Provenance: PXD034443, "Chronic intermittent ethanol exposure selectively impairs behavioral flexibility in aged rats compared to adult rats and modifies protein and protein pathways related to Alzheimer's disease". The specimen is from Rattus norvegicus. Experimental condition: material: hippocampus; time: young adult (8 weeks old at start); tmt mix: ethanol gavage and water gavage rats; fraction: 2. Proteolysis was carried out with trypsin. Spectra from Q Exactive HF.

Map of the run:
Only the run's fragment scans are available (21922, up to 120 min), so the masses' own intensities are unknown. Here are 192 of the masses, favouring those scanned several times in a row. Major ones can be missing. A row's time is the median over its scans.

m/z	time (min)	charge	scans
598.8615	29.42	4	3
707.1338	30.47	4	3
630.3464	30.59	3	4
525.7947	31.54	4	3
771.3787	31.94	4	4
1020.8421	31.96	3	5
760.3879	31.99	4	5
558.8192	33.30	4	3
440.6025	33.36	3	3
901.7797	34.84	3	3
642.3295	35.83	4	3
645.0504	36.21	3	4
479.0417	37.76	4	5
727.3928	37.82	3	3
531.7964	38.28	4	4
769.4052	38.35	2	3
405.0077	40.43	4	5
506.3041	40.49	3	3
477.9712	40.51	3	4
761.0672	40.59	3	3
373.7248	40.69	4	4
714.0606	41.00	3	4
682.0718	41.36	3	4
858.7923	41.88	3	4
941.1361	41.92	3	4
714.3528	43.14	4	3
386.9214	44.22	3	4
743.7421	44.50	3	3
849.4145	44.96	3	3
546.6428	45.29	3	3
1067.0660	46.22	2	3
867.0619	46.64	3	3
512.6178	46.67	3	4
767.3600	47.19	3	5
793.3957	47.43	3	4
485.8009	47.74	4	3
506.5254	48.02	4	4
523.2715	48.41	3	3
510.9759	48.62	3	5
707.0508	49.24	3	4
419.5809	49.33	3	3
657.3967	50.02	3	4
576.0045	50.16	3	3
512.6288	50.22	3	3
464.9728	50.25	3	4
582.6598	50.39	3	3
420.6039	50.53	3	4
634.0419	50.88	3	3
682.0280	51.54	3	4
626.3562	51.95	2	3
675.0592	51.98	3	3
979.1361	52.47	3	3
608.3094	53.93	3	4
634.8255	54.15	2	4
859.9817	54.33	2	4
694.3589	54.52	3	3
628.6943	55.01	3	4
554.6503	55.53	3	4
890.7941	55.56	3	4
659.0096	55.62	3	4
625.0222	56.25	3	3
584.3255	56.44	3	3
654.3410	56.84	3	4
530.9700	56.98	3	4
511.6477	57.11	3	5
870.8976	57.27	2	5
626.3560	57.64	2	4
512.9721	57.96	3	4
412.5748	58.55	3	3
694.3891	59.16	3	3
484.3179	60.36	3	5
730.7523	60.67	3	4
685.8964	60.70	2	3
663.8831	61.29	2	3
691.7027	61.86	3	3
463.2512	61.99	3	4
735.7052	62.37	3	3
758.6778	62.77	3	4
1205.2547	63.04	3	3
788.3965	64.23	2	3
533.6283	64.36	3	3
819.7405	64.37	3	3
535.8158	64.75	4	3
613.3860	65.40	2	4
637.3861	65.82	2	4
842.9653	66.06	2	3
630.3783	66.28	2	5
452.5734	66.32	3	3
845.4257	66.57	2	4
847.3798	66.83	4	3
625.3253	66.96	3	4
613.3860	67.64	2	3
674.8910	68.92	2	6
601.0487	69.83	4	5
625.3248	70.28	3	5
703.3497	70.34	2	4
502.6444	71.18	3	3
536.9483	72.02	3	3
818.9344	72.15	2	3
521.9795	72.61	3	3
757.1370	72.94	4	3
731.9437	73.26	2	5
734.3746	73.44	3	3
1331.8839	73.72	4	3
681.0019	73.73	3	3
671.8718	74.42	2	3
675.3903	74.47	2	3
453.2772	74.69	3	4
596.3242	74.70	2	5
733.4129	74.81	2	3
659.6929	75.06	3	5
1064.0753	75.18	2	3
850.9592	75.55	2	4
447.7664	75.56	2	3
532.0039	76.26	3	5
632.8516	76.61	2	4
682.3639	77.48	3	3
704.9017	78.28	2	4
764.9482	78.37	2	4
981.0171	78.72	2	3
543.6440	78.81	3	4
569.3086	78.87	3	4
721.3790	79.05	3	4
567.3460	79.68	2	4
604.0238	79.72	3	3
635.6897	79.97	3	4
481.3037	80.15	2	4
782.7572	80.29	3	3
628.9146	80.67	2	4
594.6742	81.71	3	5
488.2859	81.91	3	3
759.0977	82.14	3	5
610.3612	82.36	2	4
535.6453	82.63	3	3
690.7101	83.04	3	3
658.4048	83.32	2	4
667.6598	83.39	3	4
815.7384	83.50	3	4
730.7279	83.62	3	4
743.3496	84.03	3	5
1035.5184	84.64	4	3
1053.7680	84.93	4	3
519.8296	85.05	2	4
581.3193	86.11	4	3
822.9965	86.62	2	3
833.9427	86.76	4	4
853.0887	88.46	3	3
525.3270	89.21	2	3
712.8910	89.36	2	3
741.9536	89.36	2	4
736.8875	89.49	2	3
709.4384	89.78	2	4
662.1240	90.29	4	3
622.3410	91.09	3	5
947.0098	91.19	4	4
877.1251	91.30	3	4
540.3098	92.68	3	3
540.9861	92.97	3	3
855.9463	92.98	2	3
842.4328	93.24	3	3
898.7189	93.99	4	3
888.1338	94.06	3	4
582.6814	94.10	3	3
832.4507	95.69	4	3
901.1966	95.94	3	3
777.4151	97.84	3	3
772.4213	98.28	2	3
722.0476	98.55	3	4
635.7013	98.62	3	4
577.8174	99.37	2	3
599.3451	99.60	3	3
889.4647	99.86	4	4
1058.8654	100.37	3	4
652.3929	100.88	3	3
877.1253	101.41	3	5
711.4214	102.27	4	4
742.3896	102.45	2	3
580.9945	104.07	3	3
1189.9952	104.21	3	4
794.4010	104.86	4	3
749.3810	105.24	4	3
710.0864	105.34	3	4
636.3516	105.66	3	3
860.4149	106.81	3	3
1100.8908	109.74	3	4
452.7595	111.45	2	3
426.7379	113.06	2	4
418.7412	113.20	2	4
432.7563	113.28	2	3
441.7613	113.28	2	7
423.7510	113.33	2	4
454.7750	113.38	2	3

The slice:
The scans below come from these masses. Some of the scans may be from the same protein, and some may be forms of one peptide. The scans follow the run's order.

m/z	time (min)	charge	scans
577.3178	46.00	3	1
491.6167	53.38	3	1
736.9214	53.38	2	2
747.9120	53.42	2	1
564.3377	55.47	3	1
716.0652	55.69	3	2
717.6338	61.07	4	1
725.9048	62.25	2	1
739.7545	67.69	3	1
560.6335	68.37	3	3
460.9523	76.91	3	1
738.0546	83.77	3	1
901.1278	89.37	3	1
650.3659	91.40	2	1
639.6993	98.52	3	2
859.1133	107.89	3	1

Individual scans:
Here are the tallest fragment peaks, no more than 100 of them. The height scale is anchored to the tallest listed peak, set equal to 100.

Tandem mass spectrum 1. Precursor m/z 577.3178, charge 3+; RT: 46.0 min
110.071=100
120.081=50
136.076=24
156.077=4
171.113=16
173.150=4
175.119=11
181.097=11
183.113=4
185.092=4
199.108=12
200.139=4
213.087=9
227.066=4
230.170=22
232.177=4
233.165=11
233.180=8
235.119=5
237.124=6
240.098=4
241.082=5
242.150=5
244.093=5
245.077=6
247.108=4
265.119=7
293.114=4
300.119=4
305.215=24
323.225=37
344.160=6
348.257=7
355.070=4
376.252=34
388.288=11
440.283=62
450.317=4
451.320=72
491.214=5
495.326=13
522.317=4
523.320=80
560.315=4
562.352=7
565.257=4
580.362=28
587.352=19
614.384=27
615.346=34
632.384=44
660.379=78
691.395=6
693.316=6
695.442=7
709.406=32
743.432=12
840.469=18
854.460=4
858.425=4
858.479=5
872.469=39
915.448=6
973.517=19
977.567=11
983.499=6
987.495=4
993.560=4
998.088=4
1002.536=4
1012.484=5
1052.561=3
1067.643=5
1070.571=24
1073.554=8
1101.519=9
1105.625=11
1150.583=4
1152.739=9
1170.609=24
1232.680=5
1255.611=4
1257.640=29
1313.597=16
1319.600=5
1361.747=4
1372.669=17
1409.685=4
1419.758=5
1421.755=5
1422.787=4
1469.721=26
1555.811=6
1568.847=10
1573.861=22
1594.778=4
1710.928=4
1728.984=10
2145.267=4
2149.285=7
Best hit: [TMTpro]-AFHPTYEEK[TMTpro]
Match probability: 99%
Other possibilities: none
Fragment matches:
H immonium 110.071
F immonium 120.081
Y immonium 136.076
internal PT-CO 171.113
internal PT-H2O 181.097
internal PT 199.108
internal HP 235.119
internal TY-CO 237.124
internal TY-H2O 247.108
internal TY 265.119
internal YE 293.114
intact tag 305.215
a1 348.257
b1 376.252
y1 451.320
internal PTYE 491.214
a2 495.326
b2 523.320
y2-H2O 562.352
y2 580.362
a3 632.384
b3 660.379
y3-H2O 691.395
y3 709.406
b5-H2O 840.469
y4-H2O 854.460
b5 858.479
y4 872.469
y5 973.517
y6-H2O 1052.561
y6 1070.571
b7 1150.583

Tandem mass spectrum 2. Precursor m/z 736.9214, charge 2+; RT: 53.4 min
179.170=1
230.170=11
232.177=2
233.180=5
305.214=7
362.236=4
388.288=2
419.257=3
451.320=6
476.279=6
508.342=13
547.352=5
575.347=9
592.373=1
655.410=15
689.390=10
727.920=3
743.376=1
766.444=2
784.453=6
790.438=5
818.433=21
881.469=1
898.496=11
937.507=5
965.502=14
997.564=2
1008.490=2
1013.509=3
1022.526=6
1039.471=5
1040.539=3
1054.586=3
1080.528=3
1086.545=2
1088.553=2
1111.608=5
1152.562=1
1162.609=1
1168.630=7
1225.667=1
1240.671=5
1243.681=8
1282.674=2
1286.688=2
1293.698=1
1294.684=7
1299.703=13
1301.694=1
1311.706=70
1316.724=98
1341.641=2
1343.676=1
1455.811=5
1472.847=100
Best hit: [TMTpro]-GGGVNEFGK[TMTpro]
Match probability: 99%
Other possibilities: none
Fragment matches:
intact tag 305.214
b1 362.236
b2 419.257
y1 451.320
b3 476.279
y2 508.342
a4 547.352
b4 575.347
y3 655.410
b5 689.390
p-H2O^2 727.920
y4-H2O 766.444
y4 784.453
a6 790.438
b6 818.433
y5-NH3 881.469
y5 898.496
a7 937.507
b7 965.502
y6 997.564
b8 1022.526
y7 1054.586
y8 1111.608

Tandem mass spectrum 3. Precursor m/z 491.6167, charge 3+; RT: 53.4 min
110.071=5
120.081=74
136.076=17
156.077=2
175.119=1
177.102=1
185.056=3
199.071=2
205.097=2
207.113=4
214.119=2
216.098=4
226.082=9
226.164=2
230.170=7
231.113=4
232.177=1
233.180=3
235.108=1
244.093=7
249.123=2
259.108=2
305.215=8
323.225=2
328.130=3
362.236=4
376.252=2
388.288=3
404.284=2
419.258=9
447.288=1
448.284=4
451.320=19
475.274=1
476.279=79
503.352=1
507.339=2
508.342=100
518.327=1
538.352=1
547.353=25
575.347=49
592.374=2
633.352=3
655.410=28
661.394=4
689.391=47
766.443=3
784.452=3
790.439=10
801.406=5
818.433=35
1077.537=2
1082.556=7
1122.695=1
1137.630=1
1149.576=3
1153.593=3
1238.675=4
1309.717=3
The same neutral mass as scan 2, in a different charge state and at about the same time. Shared peaks include scan 2's b3, b4, b5, b6, y1, y2, y3 and y4.
Best hit: [TMTpro]-GGGVNEFGK[TMTpro]
Match probability: 99%
Other possibilities: none
Fragment matches:
F immonium 120.081
internal FG-CO 177.102
internal FG 205.097
internal VN 214.119
internal NE-CO 216.098
internal NE-H2O 226.082
y1^2 226.164
internal NE 244.093
intact tag 305.215
b1 362.236
b2 419.258
a3 448.284
y1 451.320
b3 476.279
y2 508.342
a4 547.353
b4 575.347
y3 655.410
a5 661.394
b5 689.391
y4-H2O 766.443
y4 784.452
a6 790.439
b6-NH3 801.406
b6 818.433

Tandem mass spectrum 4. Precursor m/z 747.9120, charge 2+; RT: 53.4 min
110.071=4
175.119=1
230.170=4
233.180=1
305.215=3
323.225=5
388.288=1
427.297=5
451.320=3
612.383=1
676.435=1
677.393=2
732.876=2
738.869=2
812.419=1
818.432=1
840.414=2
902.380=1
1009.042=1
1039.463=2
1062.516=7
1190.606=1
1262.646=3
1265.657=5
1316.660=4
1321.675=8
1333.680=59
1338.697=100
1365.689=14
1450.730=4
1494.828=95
Best hit: [TMTpro]-GGGVNEFGK[TMTpro], carrying a sodium ion in place of a proton (+21.982 Da) at an undetermined site
Match probability: 40%
Other possibilities: none
Fragment matches:
intact tag 305.215
y1 451.320
a6 812.419
b6 840.414

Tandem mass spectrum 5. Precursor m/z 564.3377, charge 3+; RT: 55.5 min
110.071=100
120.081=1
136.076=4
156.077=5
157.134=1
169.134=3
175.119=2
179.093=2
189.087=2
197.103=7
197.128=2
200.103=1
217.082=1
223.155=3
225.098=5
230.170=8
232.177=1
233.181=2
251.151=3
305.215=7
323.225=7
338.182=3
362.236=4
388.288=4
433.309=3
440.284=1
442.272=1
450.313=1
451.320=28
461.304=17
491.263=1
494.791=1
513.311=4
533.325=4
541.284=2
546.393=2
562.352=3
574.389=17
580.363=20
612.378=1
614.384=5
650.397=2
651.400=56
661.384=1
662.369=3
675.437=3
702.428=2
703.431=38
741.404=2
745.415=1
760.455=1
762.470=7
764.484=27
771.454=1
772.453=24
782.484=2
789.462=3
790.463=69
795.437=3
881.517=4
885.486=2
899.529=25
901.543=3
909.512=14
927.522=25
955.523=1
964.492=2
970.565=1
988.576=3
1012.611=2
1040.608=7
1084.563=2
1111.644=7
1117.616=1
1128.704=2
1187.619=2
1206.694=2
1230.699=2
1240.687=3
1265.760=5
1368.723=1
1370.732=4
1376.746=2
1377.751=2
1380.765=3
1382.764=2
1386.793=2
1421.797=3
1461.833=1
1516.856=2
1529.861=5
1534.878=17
Best hit: [TMTpro]-GVLESHLAEK[TMTpro]
Match probability: 99%
Other possibilities: none
Fragment matches:
H immonium 110.071
internal ES-CO 189.087
internal SH-CO 197.103
internal ES 217.082
internal HL-CO 223.155
internal SH 225.098
internal HL 251.151
intact tag 305.215
internal SHL 338.182
b1 362.236
a2 433.309
y5-H2O^2 442.272
y1 451.320
b2 461.304
y6^2 494.791
a3 546.393
y2-H2O 562.352
b3 574.389
y2 580.363
y3 651.400
a4 675.437
b4 703.431
a5 762.470
y4 764.484
b5-H2O 772.453
b5 790.463
a6 899.529
y5 901.543
b6-H2O 909.512
b6 927.522
y6-H2O 970.565
y6 988.576
a7 1012.611
b7 1040.608
b8 1111.644
y7 1117.616
y8 1230.699
b9 1240.687

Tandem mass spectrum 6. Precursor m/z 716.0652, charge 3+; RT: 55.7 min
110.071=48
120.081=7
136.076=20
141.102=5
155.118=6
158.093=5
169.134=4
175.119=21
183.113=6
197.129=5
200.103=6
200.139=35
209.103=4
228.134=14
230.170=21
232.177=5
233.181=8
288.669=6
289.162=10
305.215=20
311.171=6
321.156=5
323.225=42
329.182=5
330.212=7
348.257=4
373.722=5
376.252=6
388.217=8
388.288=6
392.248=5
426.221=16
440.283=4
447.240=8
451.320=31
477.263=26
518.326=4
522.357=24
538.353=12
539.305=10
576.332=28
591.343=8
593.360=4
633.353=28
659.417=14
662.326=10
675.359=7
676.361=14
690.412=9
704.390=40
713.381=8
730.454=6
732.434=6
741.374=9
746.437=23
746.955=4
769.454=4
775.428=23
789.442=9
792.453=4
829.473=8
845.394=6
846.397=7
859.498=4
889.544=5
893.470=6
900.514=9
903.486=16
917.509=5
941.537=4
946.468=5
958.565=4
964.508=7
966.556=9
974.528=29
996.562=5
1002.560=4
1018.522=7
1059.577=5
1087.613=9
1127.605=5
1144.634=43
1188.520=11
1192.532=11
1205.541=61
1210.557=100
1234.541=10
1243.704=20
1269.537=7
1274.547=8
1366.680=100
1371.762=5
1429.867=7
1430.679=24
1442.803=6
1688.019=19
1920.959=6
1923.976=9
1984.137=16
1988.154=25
Best hit: [TMTpro]-GDVQAQVGLGQLHLHGGR
Match probability: 99%
Other possibilities: none
Fragment matches:
H immonium 110.071
y1-NH3 158.093
y1 175.119
internal GLG 228.134
y3 289.162
intact tag 305.215
y4 426.221
b2 477.263
y5 539.305
b3 576.332
y6 676.361
b4 704.390
b5 775.428
y7 789.442
b6 903.486
y8 917.509
y9 974.528
b7 1002.560
b8 1059.577
y10 1087.613
y11-NH3 1127.605
y11 1144.634
y12 1243.704
y13 1371.762
y14 1442.803
Probable co-eluting peptide: [TMTpro]-AAADLM[Oxidation]AYC[Carbamidomethyl]EAHAK[TMTpro]/3 at m/z 716.04, with y1 451.320, b3 518.326, y2 522.357, b4 633.353, y3 659.417, y4 730.454, b5 746.437, y5 859.498, b6 893.470, b7 964.508

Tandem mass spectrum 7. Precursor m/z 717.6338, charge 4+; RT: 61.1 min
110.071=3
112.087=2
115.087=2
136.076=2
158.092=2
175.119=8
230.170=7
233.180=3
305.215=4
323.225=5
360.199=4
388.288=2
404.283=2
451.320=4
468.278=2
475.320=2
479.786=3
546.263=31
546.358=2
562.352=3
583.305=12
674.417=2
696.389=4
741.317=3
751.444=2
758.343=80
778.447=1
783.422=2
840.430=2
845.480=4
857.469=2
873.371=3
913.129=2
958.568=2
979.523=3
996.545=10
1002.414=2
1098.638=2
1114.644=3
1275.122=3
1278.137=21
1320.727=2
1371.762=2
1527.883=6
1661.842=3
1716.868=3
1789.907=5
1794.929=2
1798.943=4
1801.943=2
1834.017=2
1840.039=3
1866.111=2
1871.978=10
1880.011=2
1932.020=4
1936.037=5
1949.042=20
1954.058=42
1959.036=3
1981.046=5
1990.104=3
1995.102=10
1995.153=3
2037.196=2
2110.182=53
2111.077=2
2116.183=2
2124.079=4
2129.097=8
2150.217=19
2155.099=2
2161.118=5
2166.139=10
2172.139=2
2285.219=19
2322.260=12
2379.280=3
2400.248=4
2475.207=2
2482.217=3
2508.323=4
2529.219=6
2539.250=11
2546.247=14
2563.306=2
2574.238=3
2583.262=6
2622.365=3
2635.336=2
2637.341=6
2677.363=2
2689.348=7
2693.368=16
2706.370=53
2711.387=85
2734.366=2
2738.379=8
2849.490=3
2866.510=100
Best hit: [TMTpro]-YDLSGRPLNIK[TMTpro]EDPDGENAR
Match probability: 99%
Other possibilities: none
Fragment matches:
R-NH3 immonium 112.087
Y immonium 136.076
y1-NH3 158.092
y1 175.119
intact tag 305.215
y3 360.199
b1 468.278
y5 546.263
b2 583.305
b3 696.389
y7-NH3 741.317
y7 758.343
b4 783.422
y8 873.371
b6-NH3 979.523
b6 996.545
y9 1002.414
b9 1320.727
y12 1661.842
b11 1866.111
y14 1871.978
b12 1995.153
b13 2110.182
y17-NH3 2155.099
y17 2172.139
y18 2285.219
b15 2322.260
b16 2379.280
y19 2400.248
b17 2508.323
b18 2622.365

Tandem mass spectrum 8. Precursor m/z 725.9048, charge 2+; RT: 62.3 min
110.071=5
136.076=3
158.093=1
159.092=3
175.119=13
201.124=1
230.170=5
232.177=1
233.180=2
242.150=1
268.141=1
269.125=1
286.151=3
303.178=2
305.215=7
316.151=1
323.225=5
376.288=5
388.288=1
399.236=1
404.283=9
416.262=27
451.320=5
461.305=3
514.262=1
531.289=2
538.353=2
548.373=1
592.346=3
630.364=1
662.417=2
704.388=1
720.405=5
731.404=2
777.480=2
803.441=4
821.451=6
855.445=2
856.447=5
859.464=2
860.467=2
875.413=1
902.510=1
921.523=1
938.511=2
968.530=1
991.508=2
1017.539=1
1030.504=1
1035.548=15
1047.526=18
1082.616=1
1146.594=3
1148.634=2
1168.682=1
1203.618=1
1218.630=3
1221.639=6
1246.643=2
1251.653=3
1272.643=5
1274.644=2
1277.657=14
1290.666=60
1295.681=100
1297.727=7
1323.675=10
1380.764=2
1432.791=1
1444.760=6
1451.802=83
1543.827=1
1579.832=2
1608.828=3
Best hit: [TMTpro]-VGMGATVDIQR
Match probability: 99%
Other possibilities: none
Fragment matches:
y1-NH3 158.093
y1 175.119
y2-NH3 286.151
y2 303.178
intact tag 305.215
internal TVD 316.151
a1 376.288
y3-NH3 399.236
b1 404.283
y3 416.262
b2 461.305
y4-NH3 514.262
y4 531.289
b3 592.346
y5 630.364
b5 720.405
y6 731.404
b6-H2O 803.441
b6 821.451
y8 859.464
y8 13C 860.467
b7-H2O 902.510
b8-H2O 1017.539
y10-NH3 1030.504
b8 1035.548
y10 1047.526
b9 1148.634

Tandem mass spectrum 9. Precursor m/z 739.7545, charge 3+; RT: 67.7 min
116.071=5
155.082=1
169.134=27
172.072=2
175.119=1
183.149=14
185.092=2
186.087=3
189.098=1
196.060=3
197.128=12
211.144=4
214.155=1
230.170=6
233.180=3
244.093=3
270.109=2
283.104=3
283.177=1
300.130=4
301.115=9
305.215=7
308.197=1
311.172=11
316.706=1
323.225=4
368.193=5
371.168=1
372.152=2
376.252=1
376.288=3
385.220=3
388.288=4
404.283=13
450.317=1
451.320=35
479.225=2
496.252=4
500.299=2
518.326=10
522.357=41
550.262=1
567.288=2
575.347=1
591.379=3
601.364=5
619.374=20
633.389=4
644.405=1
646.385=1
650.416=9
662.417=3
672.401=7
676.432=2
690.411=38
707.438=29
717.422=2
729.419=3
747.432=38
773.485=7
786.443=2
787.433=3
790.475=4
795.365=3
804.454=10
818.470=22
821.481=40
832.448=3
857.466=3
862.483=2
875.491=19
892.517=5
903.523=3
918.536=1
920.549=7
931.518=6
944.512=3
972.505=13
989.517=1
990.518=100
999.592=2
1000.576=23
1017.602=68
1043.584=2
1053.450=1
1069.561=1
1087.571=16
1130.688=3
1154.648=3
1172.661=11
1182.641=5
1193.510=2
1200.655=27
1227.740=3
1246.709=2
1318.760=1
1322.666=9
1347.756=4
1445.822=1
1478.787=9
Best hit: [TMTpro]-VNTAGAGDPLPVNGQAK[TMTpro]
Match probability: 99%
Other possibilities: none
Fragment matches:
internal PV-CO 169.134
internal NG 172.072
internal PL-CO 183.149
internal GQ 186.087
internal PV 197.128
internal PL 211.144
internal AGD 244.093
internal GDP 270.109
internal NGQ 300.130
internal GAGD 301.115
intact tag 305.215
internal PLP 308.197
internal PVN 311.172
internal PVNG 368.193
internal NGQA 371.168
a1 376.288
b1 404.283
y1 451.320
internal PVNGQ 496.252
b2 518.326
y2 522.357
internal PVNGQA 567.288
a3 591.379
b3-H2O 601.364
b3 619.374
y3-NH3 633.389
y3 650.416
a4 662.417
b4-H2O 672.401
b4 690.411
y4 707.438
b5-H2O 729.419
b5 747.432
a6 790.475
y5-NH3 804.454
b6 818.470
y5 821.481
b7 875.491
y6-NH3 903.523
y6 920.549
b8-H2O 972.505
b8 990.518
y7-NH3 1000.576
y7 1017.602
b9-H2O 1069.561
b9 1087.571
y8 1130.688
a10 1172.661
b10-H2O 1182.641
b10 1200.655
y9 1227.740

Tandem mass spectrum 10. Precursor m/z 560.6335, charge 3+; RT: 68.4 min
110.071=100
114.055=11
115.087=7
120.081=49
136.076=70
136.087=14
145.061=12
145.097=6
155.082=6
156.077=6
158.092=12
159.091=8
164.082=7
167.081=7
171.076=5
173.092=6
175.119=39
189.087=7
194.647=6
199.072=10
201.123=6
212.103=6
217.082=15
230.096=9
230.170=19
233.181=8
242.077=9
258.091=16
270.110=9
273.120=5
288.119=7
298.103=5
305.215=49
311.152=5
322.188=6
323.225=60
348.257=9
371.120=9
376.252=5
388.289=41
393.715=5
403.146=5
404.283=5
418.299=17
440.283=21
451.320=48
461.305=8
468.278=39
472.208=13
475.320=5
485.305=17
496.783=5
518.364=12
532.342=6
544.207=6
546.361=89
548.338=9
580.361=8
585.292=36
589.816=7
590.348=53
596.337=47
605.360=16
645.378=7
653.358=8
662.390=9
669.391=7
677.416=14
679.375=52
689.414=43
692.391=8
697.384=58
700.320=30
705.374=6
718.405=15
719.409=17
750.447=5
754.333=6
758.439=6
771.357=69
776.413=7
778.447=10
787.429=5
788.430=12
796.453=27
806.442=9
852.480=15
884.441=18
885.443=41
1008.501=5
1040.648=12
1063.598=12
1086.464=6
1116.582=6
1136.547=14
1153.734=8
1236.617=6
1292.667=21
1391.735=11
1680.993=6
Best hit: [TMTpro]-YQTVIADIC[Carbamidomethyl]HR
Match probability: 99%
Other possibilities: none
Fragment matches:
H immonium 110.071
Y immonium 136.076
y1-NH3 158.092
y1 175.119
intact tag 305.215
a1 440.283
b1 468.278
y3 472.208
y4 585.292
b2 596.337
a3 669.391
b3-H2O 679.375
b3 697.384
y5 700.320
y6-NH3 754.333
y6 771.357
b4-H2O 778.447
b4 796.453
y7 884.441

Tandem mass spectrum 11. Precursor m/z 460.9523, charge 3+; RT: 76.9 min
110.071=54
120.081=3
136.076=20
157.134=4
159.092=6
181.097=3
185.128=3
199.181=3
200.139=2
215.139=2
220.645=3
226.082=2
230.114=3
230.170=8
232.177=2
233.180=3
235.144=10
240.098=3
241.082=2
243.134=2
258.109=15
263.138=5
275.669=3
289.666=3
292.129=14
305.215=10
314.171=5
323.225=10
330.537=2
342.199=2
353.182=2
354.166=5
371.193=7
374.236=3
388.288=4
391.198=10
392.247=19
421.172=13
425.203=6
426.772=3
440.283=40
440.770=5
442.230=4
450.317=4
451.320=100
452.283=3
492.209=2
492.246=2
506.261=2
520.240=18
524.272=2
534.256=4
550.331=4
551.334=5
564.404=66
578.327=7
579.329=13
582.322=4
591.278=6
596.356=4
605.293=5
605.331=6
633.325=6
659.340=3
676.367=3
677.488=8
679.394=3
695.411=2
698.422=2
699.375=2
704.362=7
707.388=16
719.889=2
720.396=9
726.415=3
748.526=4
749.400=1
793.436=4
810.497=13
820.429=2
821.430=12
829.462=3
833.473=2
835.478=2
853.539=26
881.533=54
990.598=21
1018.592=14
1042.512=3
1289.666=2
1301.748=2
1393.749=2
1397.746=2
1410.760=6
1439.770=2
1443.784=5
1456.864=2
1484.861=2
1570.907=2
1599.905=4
Best hit: VYQEIAILK[TMTpro]
Match probability: 99%
Other possibilities: none
Fragment matches:
Y immonium 136.076
a2 235.144
b2 263.138
intact tag 305.215
internal EIA 314.171
internal QEI-H2O 353.182
internal QEI 371.193
b3 391.198
internal YQE 421.172
internal QEIA 442.230
y1 451.320
a4 492.246
b4 520.240
internal YQEI 534.256
y2 564.404
a5 605.331
b5 633.325
a6 676.367
y3 677.488
b6 704.362
y4 748.526

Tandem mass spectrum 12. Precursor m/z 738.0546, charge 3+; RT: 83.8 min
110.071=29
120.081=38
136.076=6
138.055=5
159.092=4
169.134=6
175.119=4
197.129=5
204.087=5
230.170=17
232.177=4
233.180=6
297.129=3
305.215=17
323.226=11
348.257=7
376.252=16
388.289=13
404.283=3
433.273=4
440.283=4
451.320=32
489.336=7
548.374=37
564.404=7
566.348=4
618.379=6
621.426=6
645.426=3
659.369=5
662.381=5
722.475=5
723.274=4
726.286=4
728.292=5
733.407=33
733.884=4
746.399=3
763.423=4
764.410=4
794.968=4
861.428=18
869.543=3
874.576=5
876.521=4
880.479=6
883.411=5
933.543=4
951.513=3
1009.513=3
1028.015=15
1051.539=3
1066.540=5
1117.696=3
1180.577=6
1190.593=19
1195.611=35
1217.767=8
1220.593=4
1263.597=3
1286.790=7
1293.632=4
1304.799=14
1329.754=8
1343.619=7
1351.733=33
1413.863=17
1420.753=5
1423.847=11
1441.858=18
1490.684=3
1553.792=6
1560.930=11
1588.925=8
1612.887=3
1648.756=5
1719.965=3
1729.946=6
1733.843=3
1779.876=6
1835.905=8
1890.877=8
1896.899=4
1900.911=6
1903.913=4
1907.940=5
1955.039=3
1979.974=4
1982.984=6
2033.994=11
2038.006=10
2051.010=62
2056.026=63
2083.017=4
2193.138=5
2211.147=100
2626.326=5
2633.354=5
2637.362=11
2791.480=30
Best hit: [TMTpro]-AGPESDGQFQFTGIK[TMTpro] plus a sodium ion in place of a proton (+21.982 Da), site not determined
Match probability: 75%
Other possibilities: none
Fragment matches:
F immonium 120.081
intact tag 305.215
a1 348.257
b1 376.252
b2 433.273
y1 451.320
y2 564.404
y3 621.426
b4 659.369
y4 722.475
y10^2 733.884
b5 746.399
y5 869.543
b6 883.411
y9 1329.754
b10 1343.619
b11 1490.684
y11 1553.792
b13 1648.756
y13 1779.876

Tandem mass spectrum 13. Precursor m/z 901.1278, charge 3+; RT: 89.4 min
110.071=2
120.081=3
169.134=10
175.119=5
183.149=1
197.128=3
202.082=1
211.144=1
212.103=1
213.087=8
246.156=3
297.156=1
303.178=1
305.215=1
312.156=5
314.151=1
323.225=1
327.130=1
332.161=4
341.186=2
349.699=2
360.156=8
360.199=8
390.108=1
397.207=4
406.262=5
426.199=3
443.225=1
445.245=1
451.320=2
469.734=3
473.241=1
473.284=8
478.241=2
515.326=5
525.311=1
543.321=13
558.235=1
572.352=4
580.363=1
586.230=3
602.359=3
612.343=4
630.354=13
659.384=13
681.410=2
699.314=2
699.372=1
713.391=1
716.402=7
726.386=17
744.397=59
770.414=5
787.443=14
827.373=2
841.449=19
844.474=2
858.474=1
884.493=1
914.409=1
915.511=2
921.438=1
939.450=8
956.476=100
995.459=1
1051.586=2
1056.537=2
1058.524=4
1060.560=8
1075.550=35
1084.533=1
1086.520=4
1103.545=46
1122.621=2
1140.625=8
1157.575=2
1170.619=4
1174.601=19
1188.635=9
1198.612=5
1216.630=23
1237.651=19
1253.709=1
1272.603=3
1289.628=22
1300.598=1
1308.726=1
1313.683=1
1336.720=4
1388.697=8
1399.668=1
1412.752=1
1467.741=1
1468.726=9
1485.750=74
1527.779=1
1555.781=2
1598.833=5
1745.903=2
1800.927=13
Best hit: [TMTpro]-THSNPDFLPVDNC[Carbamidomethyl]LQSVLGQR
Match probability: 99%
Other possibilities: none
Fragment matches:
H immonium 110.071
F immonium 120.081
internal PV-CO 169.134
y1 175.119
internal LP-CO 183.149
internal PV 197.128
internal SN 202.082
internal LP 211.144
internal NP 212.103
internal PD 213.087
y2 303.178
intact tag 305.215
internal PVD 312.156
internal NPD 327.130
internal PDF 360.156
y3 360.199
internal DNC[Carbamidomethyl] 390.108
b1 406.262
internal PVDN 426.199
b6-H2O^2 469.734
internal PDFL 473.241
y4 473.284
a2 515.326
b2-H2O 525.311
b2 543.321
y5 572.352
internal PVDNC[Carbamidomethyl] 586.230
a3 602.359
b3-H2O 612.343
b3 630.354
y6 659.384
internal PVDNC[Carbamidomethyl]L 699.314
a4 716.402
b4-H2O 726.386
b4 744.397
y7-NH3 770.414
y7 787.443
b5 841.449
b6-NH3 939.450
b6 956.476
y9 1060.560
a7 1075.550
b7-NH3 1086.520
b7 1103.545
y10-NH3 1157.575
y10 1174.601
a8 1188.635
b8-H2O 1198.612
b8 1216.630
y11-NH3 1272.603
y11 1289.628
b9 1313.683
y12 1388.697
b10 1412.752
y13-H2O 1467.741
y13-NH3 1468.726
y13 1485.750
b11 1527.779
y14 1598.833
y15 1745.903

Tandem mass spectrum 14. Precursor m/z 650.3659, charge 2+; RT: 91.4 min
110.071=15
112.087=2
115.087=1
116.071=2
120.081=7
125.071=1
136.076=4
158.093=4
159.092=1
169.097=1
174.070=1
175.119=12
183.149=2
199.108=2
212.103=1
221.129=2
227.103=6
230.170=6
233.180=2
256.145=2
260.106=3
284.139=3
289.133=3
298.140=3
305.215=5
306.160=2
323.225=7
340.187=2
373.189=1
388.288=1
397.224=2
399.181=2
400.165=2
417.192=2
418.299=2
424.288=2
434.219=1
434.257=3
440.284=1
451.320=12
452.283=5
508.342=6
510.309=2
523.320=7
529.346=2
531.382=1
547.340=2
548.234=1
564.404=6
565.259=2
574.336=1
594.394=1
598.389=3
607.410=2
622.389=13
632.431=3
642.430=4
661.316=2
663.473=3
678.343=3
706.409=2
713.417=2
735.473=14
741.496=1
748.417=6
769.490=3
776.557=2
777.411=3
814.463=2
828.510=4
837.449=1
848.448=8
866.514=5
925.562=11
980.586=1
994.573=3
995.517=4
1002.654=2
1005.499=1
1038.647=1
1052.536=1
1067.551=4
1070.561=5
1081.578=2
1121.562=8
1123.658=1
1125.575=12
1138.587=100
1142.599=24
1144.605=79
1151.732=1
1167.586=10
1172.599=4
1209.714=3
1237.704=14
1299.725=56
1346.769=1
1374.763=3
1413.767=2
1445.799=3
Best hit: [TMTpro]-FAVLMQMR
Match probability: 99%
Other possibilities: none
Fragment matches:
R-NH3 immonium 112.087
F immonium 120.081
y1-NH3 158.093
y1 175.119
y2-NH3 289.133
intact tag 305.215
y2 306.160
y3-NH3 417.192
a1 424.288
y3 434.219
b1 452.283
b2 523.320
y4-NH3 548.234
y4 565.259
a3 594.394
b3 622.389
y5-NH3 661.316
y5 678.343
b4 735.473
y6 777.411
y7 848.448
b5 866.514
b6 994.573
p 1299.725

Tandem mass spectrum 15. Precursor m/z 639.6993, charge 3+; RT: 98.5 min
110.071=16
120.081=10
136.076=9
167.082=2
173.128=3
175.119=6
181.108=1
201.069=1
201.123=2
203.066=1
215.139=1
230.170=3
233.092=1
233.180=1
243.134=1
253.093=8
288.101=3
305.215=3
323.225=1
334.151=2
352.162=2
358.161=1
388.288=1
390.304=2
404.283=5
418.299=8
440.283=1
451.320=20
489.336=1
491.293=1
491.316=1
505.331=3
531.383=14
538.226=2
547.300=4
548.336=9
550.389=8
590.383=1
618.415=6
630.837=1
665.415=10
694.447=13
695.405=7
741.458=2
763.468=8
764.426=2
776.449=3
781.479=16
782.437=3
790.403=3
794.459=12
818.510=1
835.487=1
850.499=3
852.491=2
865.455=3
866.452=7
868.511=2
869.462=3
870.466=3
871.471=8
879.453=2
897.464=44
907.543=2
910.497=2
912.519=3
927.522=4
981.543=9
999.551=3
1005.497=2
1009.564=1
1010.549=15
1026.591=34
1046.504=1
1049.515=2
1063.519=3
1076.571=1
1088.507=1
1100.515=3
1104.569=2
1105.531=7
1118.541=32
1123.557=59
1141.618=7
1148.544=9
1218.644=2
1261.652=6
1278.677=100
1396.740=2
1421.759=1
Best hit: [TMTpro]-VSGFSDLIEDVK[TMTpro]
Match probability: 99%
Other possibilities: none
Fragment matches:
F immonium 120.081
intact tag 305.215
internal IED 358.161
b1 404.283
y1 451.320
b2 491.316
b3 548.336
y2 550.389
y3 665.415
b4 695.405
b5-H2O 764.426
y4-H2O 776.449
b5 782.437
y4 794.459
b6-H2O 879.453
b6 897.464
y5 907.543
b7 1010.549

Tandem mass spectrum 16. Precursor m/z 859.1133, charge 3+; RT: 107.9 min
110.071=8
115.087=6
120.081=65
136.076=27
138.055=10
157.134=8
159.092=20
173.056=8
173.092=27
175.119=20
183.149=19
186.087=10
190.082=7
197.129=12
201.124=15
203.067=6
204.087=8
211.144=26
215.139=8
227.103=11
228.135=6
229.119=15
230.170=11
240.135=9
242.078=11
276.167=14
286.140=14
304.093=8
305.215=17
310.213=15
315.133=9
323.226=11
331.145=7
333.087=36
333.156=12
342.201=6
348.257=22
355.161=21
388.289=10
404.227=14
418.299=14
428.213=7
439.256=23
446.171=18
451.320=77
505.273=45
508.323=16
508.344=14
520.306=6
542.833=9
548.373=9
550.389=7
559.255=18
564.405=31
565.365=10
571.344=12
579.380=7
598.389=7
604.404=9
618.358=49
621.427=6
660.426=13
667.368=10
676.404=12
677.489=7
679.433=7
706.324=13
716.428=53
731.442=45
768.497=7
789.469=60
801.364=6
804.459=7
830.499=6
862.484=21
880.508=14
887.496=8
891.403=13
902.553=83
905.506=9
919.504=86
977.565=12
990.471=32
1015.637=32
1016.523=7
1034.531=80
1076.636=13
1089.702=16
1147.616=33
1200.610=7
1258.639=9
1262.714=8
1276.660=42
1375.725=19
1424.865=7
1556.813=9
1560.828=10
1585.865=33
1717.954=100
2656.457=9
Best hit: DGC[Carbamidomethyl]LLFGQVPLVEIDGMLLTQTR
Match probability: 99%
Other possibilities: none
Fragment matches:
F immonium 120.081
b2 173.056
y1 175.119
y2 276.167
internal IDG 286.140
internal VPL 310.213
internal GC[Carbamidomethyl]L 331.145
b3 333.087
internal FGQ 333.156
internal LVE 342.201
y3 404.227
internal PLVE 439.256
b4 446.171
y4 505.273
b5 559.255
y5 618.358
internal PLVEID 667.368
b6 706.324
y6 731.442
y7 862.484
b8 891.403
y8 919.504
b9 990.471
y9-H2O 1016.523
y9 1034.531
y10 1147.616
b11 1200.610
y11-H2O 1258.639
y11 1276.660
y12 1375.725
y14 1585.865

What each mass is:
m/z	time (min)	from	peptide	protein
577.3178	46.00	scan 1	[TMTpro]-AFHPTYEEK[TMTpro]	Acbd3
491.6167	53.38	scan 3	[TMTpro]-GGGVNEFGK[TMTpro]	Adam22
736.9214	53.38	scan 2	[TMTpro]-GGGVNEFGK[TMTpro]	Adam22
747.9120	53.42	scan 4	[TMTpro]-GGGVNEFGK[TMTpro] and a sodium ion in place of a proton (+21.982 Da), position not fixed by the fragments (only a guess)	Adam22, if the peptide is right
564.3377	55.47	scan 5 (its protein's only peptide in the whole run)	[TMTpro]-GVLESHLAEK[TMTpro]	Cant1 (rests on one peptide)
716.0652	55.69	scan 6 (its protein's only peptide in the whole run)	[TMTpro]-GDVQAQVGLGQLHLHGGR	Sel1l (rests on one peptide)
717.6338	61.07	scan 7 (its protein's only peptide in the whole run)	[TMTpro]-YDLSGRPLNIK[TMTpro]EDPDGENAR	Myef2 (rests on one peptide)
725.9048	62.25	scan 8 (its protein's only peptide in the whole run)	[TMTpro]-VGMGATVDIQR	Ubac2 (rests on one peptide)
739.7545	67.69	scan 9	[TMTpro]-VNTAGAGDPLPVNGQAK[TMTpro]	Acbd3
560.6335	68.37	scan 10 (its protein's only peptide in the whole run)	[TMTpro]-YQTVIADIC[Carbamidomethyl]HR	Fdft1 (rests on one peptide)
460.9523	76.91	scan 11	VYQEIAILK[TMTpro]	Camkk1 (or a close relative)
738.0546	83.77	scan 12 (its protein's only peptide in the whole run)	[TMTpro]-AGPESDGQFQFTGIK[TMTpro] and a sodium ion in place of a proton (+21.982 Da), position not fixed by the fragments (uncertain)	Atp5mk, if the peptide is right (rests on one peptide)
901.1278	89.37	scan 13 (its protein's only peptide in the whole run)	[TMTpro]-THSNPDFLPVDNC[Carbamidomethyl]LQSVLGQR	Strip1 (rests on one peptide)
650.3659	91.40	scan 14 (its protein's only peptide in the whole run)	[TMTpro]-FAVLMQMR	Nudt16 (rests on one peptide)
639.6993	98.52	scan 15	[TMTpro]-VSGFSDLIEDVK[TMTpro]	Chn3
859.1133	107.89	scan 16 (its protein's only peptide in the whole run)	DGC[Carbamidomethyl]LLFGQVPLVEIDGMLLTQTR	Gsta4 (rests on one peptide)

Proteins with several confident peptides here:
- Scans 1 and 9: 2 peptides of Golgi resident protein GCP60 (Acbd3, A6JGH4). These scans cover residues 98-106 and 320-336 of its 526 residues.